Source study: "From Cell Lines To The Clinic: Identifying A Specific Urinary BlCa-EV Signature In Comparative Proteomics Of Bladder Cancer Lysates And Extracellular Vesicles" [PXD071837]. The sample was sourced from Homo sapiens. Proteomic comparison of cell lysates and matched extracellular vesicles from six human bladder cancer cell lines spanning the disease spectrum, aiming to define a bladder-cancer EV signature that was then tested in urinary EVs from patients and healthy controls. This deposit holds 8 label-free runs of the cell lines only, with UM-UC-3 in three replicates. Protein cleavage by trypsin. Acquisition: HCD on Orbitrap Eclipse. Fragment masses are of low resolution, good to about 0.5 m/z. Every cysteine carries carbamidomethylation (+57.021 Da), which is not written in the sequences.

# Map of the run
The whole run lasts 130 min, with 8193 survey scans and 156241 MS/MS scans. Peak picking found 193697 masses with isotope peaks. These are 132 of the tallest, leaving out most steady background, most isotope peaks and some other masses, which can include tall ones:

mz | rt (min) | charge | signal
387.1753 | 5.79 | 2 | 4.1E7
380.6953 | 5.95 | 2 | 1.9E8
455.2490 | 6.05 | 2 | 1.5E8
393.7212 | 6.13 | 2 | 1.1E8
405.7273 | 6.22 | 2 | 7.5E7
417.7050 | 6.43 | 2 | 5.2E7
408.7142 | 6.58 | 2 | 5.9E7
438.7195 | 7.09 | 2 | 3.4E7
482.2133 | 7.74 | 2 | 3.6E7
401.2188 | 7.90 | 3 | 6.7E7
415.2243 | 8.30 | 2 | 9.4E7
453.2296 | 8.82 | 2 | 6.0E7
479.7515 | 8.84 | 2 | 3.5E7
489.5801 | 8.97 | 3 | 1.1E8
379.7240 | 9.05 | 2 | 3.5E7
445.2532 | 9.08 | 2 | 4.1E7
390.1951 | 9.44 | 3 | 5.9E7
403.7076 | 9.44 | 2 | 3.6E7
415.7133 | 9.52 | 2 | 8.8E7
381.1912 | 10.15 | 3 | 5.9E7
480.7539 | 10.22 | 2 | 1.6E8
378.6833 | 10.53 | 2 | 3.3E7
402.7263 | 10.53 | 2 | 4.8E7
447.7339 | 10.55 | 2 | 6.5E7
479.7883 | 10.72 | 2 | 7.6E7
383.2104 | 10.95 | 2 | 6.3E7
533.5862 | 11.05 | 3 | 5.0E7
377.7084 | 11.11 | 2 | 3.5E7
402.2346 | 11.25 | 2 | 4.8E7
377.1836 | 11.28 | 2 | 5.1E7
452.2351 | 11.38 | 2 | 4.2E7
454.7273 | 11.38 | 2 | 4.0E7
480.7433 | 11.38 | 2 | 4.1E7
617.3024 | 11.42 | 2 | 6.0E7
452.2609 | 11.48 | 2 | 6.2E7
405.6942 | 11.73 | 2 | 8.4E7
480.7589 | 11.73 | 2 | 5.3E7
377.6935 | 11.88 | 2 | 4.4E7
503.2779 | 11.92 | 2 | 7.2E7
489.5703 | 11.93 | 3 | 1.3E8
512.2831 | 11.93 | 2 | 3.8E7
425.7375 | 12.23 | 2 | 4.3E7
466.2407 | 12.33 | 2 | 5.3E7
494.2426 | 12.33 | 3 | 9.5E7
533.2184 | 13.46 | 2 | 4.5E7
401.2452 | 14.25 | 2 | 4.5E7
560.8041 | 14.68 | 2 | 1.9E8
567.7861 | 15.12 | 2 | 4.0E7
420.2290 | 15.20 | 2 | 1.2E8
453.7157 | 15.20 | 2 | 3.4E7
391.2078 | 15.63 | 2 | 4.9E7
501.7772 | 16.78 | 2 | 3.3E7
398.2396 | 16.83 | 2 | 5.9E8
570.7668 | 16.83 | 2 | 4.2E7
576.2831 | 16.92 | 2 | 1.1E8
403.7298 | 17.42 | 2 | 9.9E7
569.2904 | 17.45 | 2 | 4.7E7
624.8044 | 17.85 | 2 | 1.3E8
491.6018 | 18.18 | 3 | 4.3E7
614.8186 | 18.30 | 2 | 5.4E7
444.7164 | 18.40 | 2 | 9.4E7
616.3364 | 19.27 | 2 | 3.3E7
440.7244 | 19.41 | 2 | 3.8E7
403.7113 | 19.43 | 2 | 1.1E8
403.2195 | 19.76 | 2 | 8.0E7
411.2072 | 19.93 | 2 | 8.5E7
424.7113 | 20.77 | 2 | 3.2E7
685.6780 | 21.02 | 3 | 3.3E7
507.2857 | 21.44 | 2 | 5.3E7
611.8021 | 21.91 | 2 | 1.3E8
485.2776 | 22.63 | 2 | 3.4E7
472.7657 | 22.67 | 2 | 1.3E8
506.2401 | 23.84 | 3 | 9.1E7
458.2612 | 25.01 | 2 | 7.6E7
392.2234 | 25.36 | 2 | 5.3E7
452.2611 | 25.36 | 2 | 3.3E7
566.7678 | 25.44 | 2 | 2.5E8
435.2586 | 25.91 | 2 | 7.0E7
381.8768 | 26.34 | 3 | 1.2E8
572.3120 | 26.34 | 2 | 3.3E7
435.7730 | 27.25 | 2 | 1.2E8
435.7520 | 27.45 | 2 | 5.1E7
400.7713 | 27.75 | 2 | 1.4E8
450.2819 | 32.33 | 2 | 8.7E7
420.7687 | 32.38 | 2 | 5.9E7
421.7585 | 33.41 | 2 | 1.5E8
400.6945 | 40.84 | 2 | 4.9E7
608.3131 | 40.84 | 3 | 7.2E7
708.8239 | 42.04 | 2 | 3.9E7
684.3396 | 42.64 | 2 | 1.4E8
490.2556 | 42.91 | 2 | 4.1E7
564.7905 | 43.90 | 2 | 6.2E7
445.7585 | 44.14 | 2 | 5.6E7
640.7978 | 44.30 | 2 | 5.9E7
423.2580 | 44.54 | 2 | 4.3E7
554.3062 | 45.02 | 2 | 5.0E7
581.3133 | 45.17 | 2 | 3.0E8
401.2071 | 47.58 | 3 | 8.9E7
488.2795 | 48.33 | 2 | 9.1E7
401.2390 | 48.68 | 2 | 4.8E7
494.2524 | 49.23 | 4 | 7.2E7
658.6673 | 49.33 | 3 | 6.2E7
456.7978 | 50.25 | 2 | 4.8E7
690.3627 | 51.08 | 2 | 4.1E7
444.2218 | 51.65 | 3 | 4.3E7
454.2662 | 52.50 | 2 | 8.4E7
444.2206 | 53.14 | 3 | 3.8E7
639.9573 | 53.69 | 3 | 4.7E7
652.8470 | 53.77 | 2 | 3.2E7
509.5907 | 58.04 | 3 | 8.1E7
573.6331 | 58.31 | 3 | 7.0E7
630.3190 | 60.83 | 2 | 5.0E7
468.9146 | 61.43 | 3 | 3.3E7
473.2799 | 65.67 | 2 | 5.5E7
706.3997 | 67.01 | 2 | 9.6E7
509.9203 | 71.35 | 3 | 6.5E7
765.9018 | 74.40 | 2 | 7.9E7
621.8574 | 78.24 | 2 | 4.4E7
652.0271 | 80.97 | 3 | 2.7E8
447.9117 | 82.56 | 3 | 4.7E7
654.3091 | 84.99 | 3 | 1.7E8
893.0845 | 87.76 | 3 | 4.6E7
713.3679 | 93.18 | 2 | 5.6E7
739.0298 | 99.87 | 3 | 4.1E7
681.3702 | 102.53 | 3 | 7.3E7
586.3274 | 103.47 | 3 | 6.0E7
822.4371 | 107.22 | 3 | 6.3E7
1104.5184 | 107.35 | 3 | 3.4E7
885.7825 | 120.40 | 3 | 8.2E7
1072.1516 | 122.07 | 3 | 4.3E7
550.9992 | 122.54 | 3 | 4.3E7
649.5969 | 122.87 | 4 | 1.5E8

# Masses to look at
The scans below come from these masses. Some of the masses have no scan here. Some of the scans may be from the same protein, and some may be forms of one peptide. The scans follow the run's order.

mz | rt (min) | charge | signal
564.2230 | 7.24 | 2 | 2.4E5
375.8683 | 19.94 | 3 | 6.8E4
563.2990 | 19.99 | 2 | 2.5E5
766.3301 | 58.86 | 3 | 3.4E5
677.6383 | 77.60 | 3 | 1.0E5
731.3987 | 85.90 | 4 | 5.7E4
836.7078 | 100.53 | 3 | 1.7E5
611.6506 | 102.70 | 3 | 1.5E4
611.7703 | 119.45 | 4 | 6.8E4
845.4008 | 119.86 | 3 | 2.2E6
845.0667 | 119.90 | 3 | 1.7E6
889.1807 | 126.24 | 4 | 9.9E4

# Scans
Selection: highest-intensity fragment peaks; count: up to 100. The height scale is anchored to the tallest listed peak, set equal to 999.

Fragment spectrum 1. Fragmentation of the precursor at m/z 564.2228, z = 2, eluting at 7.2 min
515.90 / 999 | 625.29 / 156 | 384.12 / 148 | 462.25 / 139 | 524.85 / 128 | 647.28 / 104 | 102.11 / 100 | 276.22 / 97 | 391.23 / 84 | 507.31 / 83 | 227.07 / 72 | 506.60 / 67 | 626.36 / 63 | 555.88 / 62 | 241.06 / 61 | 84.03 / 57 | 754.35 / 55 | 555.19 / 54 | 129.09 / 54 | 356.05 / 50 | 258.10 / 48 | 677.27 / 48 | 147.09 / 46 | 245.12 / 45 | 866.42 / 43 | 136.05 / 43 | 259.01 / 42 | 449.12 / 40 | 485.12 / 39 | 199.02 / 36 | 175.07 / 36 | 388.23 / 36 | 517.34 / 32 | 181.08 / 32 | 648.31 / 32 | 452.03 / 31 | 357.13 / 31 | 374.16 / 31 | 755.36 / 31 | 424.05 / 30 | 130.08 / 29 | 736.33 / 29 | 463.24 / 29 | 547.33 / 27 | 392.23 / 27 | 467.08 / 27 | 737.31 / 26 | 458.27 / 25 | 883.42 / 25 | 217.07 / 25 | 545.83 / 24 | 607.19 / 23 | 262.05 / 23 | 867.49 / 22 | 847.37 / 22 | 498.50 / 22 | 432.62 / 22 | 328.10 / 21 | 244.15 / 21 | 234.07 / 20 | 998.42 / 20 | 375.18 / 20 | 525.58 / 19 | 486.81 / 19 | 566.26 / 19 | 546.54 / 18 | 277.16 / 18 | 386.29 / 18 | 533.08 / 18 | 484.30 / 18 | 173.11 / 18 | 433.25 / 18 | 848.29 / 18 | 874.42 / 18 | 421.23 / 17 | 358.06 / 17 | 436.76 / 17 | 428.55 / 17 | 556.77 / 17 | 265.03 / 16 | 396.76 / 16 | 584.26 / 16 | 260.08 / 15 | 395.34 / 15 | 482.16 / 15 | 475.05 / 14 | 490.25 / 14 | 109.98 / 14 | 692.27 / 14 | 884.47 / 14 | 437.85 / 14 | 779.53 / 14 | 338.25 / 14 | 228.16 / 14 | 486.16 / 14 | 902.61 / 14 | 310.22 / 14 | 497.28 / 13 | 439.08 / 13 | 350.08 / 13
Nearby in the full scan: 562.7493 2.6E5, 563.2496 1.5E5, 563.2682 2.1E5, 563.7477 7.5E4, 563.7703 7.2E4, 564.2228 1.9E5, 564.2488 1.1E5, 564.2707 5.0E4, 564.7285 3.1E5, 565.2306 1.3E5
Peak assignments: 147.09 [y1], 276.22 [y2], 391.23 [y3], 462.25 [y4], 625.29 [y5], 754.35 [y6], 883.42 [y7], 998.42 [y8], 245.12 [b2], 129.09 [y1-18], 258.10 [y2-18], 736.33 [y6-18], 866.42 [y7-17], 227.07 [b2-18], 356.05 [b3-18], 485.12 [b4-18], 102.11 [a1], 217.07 [a2], 136.05 [imm Y], 392.23 [y3 isotope], 463.24 [y4 isotope], 486.16 [b4-18 isotope], 626.36 [y5 isotope], 755.36 [y6 isotope], 867.49 [y7-17 isotope], 884.47 [y7 isotope]
Peptide: EDEEYADEK
P(correct): 0.99

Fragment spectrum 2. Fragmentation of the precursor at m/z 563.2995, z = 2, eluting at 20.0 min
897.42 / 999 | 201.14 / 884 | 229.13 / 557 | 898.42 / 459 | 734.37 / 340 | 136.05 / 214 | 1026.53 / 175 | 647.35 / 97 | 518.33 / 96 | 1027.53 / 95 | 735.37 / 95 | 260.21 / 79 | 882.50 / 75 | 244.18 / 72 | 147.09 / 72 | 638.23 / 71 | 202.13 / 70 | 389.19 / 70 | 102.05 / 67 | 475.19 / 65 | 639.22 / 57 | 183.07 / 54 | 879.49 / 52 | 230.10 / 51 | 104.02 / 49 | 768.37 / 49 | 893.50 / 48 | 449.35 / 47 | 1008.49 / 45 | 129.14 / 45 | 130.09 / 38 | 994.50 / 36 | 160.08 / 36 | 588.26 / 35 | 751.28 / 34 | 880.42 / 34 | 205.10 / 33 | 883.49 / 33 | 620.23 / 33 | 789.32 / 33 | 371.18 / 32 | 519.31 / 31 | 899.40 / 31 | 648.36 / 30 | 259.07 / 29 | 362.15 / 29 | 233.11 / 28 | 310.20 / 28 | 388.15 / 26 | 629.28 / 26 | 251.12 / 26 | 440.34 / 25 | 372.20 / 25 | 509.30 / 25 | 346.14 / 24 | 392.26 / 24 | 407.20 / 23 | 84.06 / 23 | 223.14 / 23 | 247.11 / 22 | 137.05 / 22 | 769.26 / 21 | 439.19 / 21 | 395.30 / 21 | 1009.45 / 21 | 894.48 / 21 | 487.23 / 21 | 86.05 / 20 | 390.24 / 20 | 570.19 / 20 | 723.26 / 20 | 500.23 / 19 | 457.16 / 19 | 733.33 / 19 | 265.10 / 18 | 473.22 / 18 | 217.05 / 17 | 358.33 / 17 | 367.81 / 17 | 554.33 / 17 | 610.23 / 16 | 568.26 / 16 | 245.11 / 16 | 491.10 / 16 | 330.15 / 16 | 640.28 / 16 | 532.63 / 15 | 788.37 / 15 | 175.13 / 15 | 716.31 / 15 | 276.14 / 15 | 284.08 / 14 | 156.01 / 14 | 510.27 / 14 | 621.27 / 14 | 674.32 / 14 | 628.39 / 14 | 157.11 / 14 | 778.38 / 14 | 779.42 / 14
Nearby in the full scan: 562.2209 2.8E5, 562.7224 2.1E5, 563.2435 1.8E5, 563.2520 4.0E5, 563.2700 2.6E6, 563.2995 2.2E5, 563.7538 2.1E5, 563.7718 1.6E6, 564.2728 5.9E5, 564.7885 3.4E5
Peak assignments: 147.09 [y1], 244.18 [y2], 388.15 [y4], 897.42 [y8], 994.50 [y9], 229.13 [b2], 882.50 [b8], 129.14 [y1-18], 371.18 [y4-17], 638.23 [y6-18], 879.49 [y8-18], 201.14 [a2], 86.05 [imm L/I], 883.49 [b8 isotope], 898.42 [y8 isotope]
Peptide: MPKIHMSGPK
P(correct): 0.99

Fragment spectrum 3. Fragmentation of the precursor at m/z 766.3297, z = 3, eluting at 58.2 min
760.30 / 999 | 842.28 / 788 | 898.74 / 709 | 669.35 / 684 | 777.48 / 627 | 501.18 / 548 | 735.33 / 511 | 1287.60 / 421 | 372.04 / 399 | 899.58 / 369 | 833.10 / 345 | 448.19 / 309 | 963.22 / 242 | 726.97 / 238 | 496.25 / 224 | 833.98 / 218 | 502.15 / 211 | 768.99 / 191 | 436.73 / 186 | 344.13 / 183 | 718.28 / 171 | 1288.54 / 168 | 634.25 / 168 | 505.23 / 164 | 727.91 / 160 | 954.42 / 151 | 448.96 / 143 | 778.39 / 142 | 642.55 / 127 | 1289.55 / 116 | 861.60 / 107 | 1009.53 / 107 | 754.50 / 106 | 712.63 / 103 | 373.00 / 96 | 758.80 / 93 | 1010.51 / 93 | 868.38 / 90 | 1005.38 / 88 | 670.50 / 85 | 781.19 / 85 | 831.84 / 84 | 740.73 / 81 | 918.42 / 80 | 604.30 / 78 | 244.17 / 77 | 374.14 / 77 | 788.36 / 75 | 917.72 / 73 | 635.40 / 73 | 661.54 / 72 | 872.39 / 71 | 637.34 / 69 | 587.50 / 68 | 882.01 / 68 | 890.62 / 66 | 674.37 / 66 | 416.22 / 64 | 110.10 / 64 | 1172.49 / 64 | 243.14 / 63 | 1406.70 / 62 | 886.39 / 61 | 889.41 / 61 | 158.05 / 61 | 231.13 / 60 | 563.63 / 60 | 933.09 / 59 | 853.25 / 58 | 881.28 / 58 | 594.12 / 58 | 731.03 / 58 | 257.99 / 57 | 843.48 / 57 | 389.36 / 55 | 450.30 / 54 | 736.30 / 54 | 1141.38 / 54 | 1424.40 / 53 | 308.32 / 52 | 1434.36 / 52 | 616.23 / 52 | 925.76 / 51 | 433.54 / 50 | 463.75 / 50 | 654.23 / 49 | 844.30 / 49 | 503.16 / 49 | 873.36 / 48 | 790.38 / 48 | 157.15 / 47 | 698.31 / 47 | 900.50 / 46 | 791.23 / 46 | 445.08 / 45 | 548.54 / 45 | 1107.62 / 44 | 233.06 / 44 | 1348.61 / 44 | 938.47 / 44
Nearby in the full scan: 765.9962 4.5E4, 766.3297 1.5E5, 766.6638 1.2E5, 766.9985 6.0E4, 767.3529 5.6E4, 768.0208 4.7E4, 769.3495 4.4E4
Peak assignments: -
Peptide: unassigned

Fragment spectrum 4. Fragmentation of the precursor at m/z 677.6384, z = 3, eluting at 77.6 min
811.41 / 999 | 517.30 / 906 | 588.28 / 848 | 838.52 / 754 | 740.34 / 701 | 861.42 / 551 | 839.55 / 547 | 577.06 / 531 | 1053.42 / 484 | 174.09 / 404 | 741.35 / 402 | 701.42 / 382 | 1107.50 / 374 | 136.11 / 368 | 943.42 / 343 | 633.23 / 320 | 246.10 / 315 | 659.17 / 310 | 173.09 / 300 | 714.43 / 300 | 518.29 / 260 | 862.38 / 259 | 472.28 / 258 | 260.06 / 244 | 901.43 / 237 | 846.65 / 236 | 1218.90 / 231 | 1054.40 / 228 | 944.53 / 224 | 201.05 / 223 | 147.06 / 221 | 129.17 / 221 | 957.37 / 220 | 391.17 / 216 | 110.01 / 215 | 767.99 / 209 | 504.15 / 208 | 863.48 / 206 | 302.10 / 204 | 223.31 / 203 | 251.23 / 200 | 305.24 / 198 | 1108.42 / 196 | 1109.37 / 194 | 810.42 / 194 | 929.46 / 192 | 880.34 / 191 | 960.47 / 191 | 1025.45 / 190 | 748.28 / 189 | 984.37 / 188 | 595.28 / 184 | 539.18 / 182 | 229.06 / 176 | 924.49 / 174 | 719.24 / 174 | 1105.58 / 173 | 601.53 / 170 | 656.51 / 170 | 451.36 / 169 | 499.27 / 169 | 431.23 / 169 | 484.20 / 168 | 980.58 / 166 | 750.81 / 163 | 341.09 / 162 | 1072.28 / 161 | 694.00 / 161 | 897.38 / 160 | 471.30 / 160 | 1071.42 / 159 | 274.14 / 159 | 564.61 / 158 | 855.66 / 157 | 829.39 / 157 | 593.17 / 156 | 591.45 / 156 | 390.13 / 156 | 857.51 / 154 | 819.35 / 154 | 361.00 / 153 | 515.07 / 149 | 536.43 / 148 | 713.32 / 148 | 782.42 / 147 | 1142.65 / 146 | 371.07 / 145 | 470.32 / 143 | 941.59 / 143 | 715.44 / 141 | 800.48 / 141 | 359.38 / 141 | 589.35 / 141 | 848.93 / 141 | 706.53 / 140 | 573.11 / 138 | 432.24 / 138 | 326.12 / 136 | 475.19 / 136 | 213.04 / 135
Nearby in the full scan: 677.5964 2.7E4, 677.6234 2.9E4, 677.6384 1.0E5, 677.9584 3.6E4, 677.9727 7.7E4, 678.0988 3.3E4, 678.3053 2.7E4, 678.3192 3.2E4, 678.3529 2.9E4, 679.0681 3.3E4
Peak assignments: 147.06 [y1], 305.24 [y3], 517.30 [y5], 588.28 [y6], 701.42 [y7], 861.42 [y8], 960.47 [y9], 929.46 [y17^2+], 174.09 [b1], 810.42 [b6], 897.38 [b7], 984.37 [b8], 1071.42 [b9], 536.43 [b9^2+], 129.17 [y1-18], 499.27 [y5-18], 1053.42 [b9-18], 577.06 [y16^3+ or b10-18^2+], 110.01 [imm H], 518.29 [y5 isotope], 589.35 [y6 isotope], 862.38 [y8 isotope], 1054.40 [b9-18 isotope]
Peptide: [+42.0106]-MECPHLSSSVCIAPDSAK
P(correct): 0.99

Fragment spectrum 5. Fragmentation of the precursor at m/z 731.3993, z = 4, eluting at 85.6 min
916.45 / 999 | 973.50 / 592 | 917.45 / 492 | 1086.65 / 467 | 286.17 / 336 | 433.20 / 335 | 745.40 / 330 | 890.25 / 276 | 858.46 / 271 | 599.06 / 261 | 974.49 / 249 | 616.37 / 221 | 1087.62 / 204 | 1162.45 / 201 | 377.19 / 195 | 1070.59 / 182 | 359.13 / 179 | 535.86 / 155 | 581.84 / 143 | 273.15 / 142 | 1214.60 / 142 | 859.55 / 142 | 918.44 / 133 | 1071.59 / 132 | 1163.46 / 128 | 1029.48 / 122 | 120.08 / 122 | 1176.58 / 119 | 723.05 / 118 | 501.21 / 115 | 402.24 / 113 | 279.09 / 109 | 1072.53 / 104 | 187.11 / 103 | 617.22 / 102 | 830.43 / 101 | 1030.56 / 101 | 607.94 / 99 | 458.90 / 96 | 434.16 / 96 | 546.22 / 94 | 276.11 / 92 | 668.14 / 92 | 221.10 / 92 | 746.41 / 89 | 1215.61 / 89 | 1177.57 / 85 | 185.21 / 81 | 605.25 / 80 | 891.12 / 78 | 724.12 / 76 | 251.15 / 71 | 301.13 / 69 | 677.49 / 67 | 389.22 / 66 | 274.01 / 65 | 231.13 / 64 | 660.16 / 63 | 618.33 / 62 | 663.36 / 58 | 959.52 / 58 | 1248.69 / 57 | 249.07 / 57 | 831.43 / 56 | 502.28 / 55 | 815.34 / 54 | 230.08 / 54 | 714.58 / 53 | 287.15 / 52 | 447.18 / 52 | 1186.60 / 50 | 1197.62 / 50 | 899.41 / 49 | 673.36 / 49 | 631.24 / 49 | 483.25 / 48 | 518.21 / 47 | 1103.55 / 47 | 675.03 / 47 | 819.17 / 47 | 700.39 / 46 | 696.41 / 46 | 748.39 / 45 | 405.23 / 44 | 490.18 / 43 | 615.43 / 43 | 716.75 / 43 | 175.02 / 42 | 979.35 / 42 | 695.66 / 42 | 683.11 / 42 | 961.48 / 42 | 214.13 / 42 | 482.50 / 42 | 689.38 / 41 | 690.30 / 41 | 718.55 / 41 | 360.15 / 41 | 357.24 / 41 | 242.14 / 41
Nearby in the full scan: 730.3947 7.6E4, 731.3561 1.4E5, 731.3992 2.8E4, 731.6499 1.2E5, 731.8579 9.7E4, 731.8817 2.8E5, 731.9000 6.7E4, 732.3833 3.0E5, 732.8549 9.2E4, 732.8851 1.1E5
Peak assignments: 1176.58 [y11], 745.40 [y14^2+], 830.43 [y16^2+], 616.37 [b6], 1162.45 [b10], 899.41 [y8-18], 581.84 [b10^2+ or y17-18^3+], 617.22 [b6 isotope], 1163.46 [b10 isotope], 1177.57 [y11 isotope]
Peptide: TSALENYINRTVAVITSDGRMIVGTLK
P(correct): 0.90

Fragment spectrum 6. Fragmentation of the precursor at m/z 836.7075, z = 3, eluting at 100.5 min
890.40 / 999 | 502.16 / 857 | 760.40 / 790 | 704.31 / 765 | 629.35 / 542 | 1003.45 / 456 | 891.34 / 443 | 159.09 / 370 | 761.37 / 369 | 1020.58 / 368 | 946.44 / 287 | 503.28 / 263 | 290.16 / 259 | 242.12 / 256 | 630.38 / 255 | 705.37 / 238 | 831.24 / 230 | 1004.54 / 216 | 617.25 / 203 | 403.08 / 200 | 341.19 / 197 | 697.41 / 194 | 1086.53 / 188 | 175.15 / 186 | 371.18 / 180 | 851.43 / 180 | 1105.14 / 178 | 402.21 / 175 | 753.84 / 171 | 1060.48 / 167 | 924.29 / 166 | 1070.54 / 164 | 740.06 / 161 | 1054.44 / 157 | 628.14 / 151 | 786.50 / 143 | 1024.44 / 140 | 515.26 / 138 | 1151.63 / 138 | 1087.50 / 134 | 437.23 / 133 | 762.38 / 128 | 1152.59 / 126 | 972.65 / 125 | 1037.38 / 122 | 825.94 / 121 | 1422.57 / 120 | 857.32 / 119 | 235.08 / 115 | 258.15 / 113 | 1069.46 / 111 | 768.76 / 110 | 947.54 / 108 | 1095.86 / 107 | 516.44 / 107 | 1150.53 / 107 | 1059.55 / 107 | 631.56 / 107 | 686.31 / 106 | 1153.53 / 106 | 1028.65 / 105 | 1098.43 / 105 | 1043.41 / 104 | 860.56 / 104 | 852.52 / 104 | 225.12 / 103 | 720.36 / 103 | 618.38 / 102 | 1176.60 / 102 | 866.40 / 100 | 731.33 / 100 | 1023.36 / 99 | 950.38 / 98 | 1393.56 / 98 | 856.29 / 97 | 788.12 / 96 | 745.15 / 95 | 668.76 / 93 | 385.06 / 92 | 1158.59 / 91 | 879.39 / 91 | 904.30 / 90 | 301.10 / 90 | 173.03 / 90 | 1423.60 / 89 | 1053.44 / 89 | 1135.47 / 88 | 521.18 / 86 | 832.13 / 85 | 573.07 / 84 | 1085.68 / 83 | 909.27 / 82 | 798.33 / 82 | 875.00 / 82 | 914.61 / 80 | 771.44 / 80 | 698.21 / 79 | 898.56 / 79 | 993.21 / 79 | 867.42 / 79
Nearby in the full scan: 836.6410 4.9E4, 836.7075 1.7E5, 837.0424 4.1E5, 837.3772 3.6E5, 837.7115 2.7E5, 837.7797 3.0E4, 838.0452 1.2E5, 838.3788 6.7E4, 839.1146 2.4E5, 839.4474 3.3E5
Peak assignments: 175.15 [y1], 402.21 [y3], 515.26 [y4], 258.15 [y4^2+], 629.35 [y5], 760.40 [y6], 946.44 [y7], 1060.48 [y8], 668.76 [y10^2+], 1422.57 [y11], 1053.44 [y17^2+], 173.03 [b2], 403.08 [b4], 1086.53 [b10], 875.00 [b15^2+], 856.29 [b8-18], 857.32 [b8-17], 1158.59 [b20-18^2+ or y9-17], 159.09 [imm W], 630.38 [y5 isotope], 947.54 [y7 isotope], 1087.50 [b10 isotope], 1423.60 [y11 isotope]
Peptide: N[+0.9840]GETYNGHLVSCDNWMNINLR
P(correct): 0.90
Other possibilities: NGETYN[+0.9840]GHLVSCDNWMNINLR (confidence 0.10)

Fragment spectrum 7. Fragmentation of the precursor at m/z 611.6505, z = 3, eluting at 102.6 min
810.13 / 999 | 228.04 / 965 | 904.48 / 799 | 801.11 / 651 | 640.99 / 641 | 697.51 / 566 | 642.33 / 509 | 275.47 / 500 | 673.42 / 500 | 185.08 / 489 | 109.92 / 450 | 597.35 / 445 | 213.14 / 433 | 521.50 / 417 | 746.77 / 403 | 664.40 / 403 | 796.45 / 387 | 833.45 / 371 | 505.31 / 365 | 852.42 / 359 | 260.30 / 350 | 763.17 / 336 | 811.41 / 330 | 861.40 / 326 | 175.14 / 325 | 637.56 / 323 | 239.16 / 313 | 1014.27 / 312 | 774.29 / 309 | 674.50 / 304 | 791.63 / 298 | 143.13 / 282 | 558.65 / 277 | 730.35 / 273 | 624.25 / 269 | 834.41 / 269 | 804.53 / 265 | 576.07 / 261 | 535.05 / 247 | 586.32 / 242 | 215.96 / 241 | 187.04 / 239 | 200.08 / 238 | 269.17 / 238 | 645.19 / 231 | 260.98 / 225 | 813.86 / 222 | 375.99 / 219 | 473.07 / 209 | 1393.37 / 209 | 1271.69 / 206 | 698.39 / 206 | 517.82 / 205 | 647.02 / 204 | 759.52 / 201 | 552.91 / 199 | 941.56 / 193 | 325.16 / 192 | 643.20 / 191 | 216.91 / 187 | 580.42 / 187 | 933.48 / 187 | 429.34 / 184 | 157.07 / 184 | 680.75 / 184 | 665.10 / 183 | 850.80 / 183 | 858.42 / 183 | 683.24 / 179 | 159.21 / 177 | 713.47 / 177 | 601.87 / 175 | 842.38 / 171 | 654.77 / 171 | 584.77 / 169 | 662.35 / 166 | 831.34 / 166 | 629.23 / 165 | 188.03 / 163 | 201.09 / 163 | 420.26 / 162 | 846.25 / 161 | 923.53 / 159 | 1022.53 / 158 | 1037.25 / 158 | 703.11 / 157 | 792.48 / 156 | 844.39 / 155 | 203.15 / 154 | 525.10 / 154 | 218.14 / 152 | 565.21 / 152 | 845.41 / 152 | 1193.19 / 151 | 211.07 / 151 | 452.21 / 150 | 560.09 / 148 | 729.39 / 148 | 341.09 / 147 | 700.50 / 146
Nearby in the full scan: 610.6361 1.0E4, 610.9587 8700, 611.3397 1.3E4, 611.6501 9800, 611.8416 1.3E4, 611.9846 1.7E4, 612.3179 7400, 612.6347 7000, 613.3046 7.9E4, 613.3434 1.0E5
Peak assignments: 420.26 [y3], 325.16 [y5^2+], 796.45 [y6], 933.48 [y7], 597.35 [y9^2+], 640.99 [y10^2+], 697.51 [y11^2+], 746.77 [y12^2+], 228.04 [b2], 341.09 [b3], 844.39 [b14^2+], 200.08 [a2], 211.07 [b2-17 or y3^2+], 109.92 [imm H], 159.21 [imm W]
Peptide: LNIVISPYHFDNSWK
P(correct): 0.98

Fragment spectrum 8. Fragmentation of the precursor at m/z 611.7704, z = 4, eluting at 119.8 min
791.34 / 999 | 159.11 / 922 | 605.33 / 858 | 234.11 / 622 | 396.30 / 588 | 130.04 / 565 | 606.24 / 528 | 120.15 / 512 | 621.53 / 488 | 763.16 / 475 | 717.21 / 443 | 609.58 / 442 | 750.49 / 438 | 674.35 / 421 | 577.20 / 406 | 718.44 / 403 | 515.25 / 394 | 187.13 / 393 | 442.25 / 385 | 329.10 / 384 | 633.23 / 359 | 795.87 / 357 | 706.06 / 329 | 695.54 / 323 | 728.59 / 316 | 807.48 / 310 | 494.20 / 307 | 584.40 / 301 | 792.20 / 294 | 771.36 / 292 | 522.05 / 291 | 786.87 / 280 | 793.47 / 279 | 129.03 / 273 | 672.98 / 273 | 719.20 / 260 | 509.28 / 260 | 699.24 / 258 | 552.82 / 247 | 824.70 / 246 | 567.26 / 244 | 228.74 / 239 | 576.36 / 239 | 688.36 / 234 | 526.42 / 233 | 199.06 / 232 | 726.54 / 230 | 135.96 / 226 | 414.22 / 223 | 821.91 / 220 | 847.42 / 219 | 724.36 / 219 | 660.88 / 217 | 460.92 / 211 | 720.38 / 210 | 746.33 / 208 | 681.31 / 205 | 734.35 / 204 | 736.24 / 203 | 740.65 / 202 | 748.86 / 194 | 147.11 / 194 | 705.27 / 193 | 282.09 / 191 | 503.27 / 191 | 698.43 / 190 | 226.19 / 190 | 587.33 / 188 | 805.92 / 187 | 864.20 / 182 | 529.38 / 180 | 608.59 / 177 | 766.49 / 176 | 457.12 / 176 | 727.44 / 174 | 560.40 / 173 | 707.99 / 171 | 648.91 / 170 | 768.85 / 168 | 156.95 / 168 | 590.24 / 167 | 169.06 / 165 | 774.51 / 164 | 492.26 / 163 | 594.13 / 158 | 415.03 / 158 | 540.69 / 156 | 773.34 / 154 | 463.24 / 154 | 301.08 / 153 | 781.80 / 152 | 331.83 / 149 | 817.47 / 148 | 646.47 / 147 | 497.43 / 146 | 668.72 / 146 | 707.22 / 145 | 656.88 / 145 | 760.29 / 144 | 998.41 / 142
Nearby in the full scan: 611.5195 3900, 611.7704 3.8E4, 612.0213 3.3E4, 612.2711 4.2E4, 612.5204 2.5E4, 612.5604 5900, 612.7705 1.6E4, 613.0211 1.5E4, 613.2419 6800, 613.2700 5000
Peak assignments: 750.49 [y8], 864.20 [y20^2+], 159.11 [b2], 457.12 [b5], 587.33 [b6-17], 120.15 [imm F]
Peptide: SASPNFNTSGGASAGGSDEGSSSSLGR
P(correct): 0.60

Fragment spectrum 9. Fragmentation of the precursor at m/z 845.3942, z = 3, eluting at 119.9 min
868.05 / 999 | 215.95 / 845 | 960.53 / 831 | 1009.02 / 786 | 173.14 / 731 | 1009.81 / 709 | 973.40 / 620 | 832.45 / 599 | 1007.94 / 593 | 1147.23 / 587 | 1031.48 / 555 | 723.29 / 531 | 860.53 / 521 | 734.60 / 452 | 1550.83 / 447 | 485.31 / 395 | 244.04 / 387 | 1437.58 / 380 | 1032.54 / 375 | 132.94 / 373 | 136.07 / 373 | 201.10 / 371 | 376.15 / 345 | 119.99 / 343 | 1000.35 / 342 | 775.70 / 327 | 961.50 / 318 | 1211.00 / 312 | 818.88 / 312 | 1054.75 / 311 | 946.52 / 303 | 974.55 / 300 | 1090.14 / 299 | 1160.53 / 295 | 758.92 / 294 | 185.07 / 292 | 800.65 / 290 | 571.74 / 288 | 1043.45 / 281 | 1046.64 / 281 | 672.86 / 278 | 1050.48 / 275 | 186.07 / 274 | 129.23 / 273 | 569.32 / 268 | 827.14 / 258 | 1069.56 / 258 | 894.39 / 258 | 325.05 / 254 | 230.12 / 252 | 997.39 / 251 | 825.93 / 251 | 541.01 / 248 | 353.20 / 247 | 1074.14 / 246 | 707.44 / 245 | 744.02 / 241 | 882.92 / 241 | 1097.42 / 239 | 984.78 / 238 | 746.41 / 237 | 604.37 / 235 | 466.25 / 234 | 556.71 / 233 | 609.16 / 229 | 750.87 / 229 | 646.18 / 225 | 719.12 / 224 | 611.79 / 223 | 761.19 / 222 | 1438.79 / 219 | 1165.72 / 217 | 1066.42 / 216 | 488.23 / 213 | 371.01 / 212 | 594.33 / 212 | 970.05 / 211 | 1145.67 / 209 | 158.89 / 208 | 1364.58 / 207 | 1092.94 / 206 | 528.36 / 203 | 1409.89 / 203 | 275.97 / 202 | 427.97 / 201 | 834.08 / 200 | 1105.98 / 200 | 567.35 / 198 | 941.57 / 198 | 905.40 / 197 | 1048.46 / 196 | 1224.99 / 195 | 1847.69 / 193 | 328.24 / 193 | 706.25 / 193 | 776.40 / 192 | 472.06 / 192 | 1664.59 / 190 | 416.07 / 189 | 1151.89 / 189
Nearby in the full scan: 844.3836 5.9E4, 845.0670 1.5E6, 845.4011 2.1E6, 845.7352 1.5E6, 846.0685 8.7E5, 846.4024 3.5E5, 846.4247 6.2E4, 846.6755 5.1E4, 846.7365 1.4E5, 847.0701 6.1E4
Peak assignments: 609.16 [y5], 723.29 [y6], 860.53 [y7], 973.40 [y8], 1437.58 [y12], 1550.83 [y13], 775.70 [y13^2+], 832.45 [y14^2+], 868.05 [y15^2+], 672.86 [y18^3+], 1066.42 [y19^2+], 1211.00 [y21^2+], 244.04 [b2], 1097.42 [b10], 706.25 [y6-17], 1105.98 [b20-18^2+], 215.95 [a2], 376.15 [a3], 136.07 [imm Y], 974.55 [y8 isotope]
Peptide: NECDPALALLSDYVLHNSN[+0.9840]TMR
P(correct): 0.80
Other possibilities: NECDPALALLSDYVLHN[+0.9840]SNTMR (confidence 0.05)

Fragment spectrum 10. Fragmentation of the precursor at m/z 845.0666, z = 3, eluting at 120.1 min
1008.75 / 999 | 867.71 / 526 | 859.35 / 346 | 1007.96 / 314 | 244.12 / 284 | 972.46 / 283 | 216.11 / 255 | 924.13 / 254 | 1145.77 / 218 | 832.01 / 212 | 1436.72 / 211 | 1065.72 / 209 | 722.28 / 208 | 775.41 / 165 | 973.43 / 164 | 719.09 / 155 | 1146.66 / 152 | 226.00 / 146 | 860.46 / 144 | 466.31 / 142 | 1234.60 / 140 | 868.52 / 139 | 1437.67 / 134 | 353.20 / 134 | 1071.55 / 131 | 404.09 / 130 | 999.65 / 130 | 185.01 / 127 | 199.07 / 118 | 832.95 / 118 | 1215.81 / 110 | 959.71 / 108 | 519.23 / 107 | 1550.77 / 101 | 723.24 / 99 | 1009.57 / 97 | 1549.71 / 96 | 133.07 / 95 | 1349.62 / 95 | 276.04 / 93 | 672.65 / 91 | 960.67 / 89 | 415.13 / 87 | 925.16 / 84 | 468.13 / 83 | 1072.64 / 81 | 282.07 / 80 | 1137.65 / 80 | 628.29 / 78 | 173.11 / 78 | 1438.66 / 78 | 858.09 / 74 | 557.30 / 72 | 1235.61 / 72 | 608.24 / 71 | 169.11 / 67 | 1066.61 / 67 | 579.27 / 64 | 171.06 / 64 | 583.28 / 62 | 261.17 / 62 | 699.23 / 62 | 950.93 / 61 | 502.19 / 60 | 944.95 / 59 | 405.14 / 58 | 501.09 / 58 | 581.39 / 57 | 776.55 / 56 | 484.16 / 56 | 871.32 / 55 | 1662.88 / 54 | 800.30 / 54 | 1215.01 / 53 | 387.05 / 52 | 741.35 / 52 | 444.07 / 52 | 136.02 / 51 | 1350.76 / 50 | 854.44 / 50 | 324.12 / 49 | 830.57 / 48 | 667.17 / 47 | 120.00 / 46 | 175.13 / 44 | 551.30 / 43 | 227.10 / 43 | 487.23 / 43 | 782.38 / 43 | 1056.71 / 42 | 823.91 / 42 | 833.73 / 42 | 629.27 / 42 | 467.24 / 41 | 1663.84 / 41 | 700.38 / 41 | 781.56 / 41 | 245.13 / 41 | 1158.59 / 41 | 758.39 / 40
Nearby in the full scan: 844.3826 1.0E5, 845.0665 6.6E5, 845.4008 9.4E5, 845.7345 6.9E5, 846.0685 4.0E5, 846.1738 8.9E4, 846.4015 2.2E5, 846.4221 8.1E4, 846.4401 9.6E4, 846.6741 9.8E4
Peak assignments: 175.13 [y1], 261.17 [y4^2+], 608.24 [y5], 722.28 [y6], 859.35 [y7], 972.46 [y8], 1071.55 [y9], 1234.60 [y10], 1349.62 [y11], 1436.72 [y12], 719.09 [y12^2+], 1549.71 [y13], 775.41 [y13^2+], 1662.88 [y14], 832.01 [y14^2+], 867.71 [y15^2+], 924.13 [y16^2+], 959.71 [y17^2+], 1007.96 [y18^2+], 672.65 [y18^3+], 1065.72 [y19^2+], 1145.77 [y20^2+], 244.12 [b2], 404.09 [b3], 519.23 [b4], 800.30 [b7], 871.32 [b8], 781.56 [b14^2+], 226.00 [b2-18], 387.05 [b3-17], 501.09 [b4-18], 502.19 [b4-17], 782.38 [b7-18], 216.11 [a2], 136.02 [imm Y], 723.24 [y6 isotope], 860.46 [y7 isotope], 973.43 [y8 isotope], 1072.64 [y9 isotope], 1235.61 [y10 isotope], 1350.76 [y11 isotope], 1437.67 [y12 isotope], 1550.77 [y13 isotope], 1663.84 [y14 isotope]
Peptide: NECDPALALLSDYVLHNSNTMR
P(correct): 0.99

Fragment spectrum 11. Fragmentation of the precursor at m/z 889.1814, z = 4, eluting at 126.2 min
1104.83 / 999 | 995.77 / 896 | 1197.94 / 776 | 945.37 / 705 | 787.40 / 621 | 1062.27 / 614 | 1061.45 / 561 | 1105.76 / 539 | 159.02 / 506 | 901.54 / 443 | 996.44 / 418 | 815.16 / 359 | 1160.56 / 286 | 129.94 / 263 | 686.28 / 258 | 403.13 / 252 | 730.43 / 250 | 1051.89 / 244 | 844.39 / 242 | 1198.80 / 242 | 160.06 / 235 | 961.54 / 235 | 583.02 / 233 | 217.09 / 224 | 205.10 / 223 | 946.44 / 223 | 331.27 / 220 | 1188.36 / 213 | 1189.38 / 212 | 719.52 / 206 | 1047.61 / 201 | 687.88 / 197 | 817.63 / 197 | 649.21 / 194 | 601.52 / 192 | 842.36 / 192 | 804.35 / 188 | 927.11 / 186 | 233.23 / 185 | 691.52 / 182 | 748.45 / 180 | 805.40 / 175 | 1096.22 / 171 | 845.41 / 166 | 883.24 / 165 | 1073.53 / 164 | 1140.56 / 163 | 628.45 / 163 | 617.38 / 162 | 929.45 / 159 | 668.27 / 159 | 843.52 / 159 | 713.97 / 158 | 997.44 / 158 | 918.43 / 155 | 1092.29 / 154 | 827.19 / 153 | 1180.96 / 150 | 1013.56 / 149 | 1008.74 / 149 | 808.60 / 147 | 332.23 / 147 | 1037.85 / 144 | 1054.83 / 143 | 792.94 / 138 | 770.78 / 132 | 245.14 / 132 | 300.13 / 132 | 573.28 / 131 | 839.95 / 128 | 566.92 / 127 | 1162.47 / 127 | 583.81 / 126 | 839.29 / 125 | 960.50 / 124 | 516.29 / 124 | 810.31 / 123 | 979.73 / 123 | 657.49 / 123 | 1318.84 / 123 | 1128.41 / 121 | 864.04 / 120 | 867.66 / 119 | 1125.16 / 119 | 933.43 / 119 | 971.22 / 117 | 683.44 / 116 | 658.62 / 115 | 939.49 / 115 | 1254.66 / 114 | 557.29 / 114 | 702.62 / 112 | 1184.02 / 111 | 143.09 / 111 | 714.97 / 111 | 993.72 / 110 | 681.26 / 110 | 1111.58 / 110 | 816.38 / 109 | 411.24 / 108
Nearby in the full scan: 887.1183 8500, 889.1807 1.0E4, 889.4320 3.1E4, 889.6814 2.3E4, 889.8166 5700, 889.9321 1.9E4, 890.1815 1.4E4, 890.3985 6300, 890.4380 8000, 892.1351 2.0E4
Peak assignments: 331.27 [y2], 901.54 [y14^2+], 945.37 [y15^2+], 995.77 [y16^2+], 1061.45 [y17^2+], 1104.83 [y18^2+], 1197.94 [y19^2+], 1318.84 [y21^2+], 233.23 [b2], 748.45 [b7], 918.43 [b9], 1047.61 [b10], 1160.56 [b11], 617.38 [b6-18], 730.43 [b7-18], 205.10 [a2], 787.40 [b8-18 or y12^2+], 159.02 [imm W]
Peptide: MTPFSAIGLELWSMTSDIFFDNFIICADRR
P(correct): 0.99

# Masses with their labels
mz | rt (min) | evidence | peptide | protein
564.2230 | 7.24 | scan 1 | EDEEYADEK | HTATSF1
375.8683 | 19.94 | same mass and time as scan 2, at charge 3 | MPKIHMSGPK | AHNAK
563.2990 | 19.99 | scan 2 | MPKIHMSGPK | AHNAK
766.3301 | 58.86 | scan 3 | not assigned | -
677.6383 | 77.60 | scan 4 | [+42.0106]-MECPHLSSSVCIAPDSAK | USP3
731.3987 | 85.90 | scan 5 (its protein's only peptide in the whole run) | TSALENYINRTVAVITSDGRMIVGTLK | LSM8 (rests on one peptide)
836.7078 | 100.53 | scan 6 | N[+0.9840]GETYNGHLVSCDNWMNINLR (site uncertain) | LSM4
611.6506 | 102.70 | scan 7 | LNIVISPYHFDNSWK | SHPRH
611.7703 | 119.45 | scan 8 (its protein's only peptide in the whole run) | SASPNFNTSGGASAGGSDEGSSSSLGR (uncertain) | PDZD2, if the peptide is right (rests on one peptide)
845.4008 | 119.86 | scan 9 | NECDPALALLSDYVLHNSN[+0.9840]TMR (site uncertain) | PSMD2
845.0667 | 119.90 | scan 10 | NECDPALALLSDYVLHNSNTMR | PSMD2
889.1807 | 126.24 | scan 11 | MTPFSAIGLELWSMTSDIFFDNFIICADRR | CANX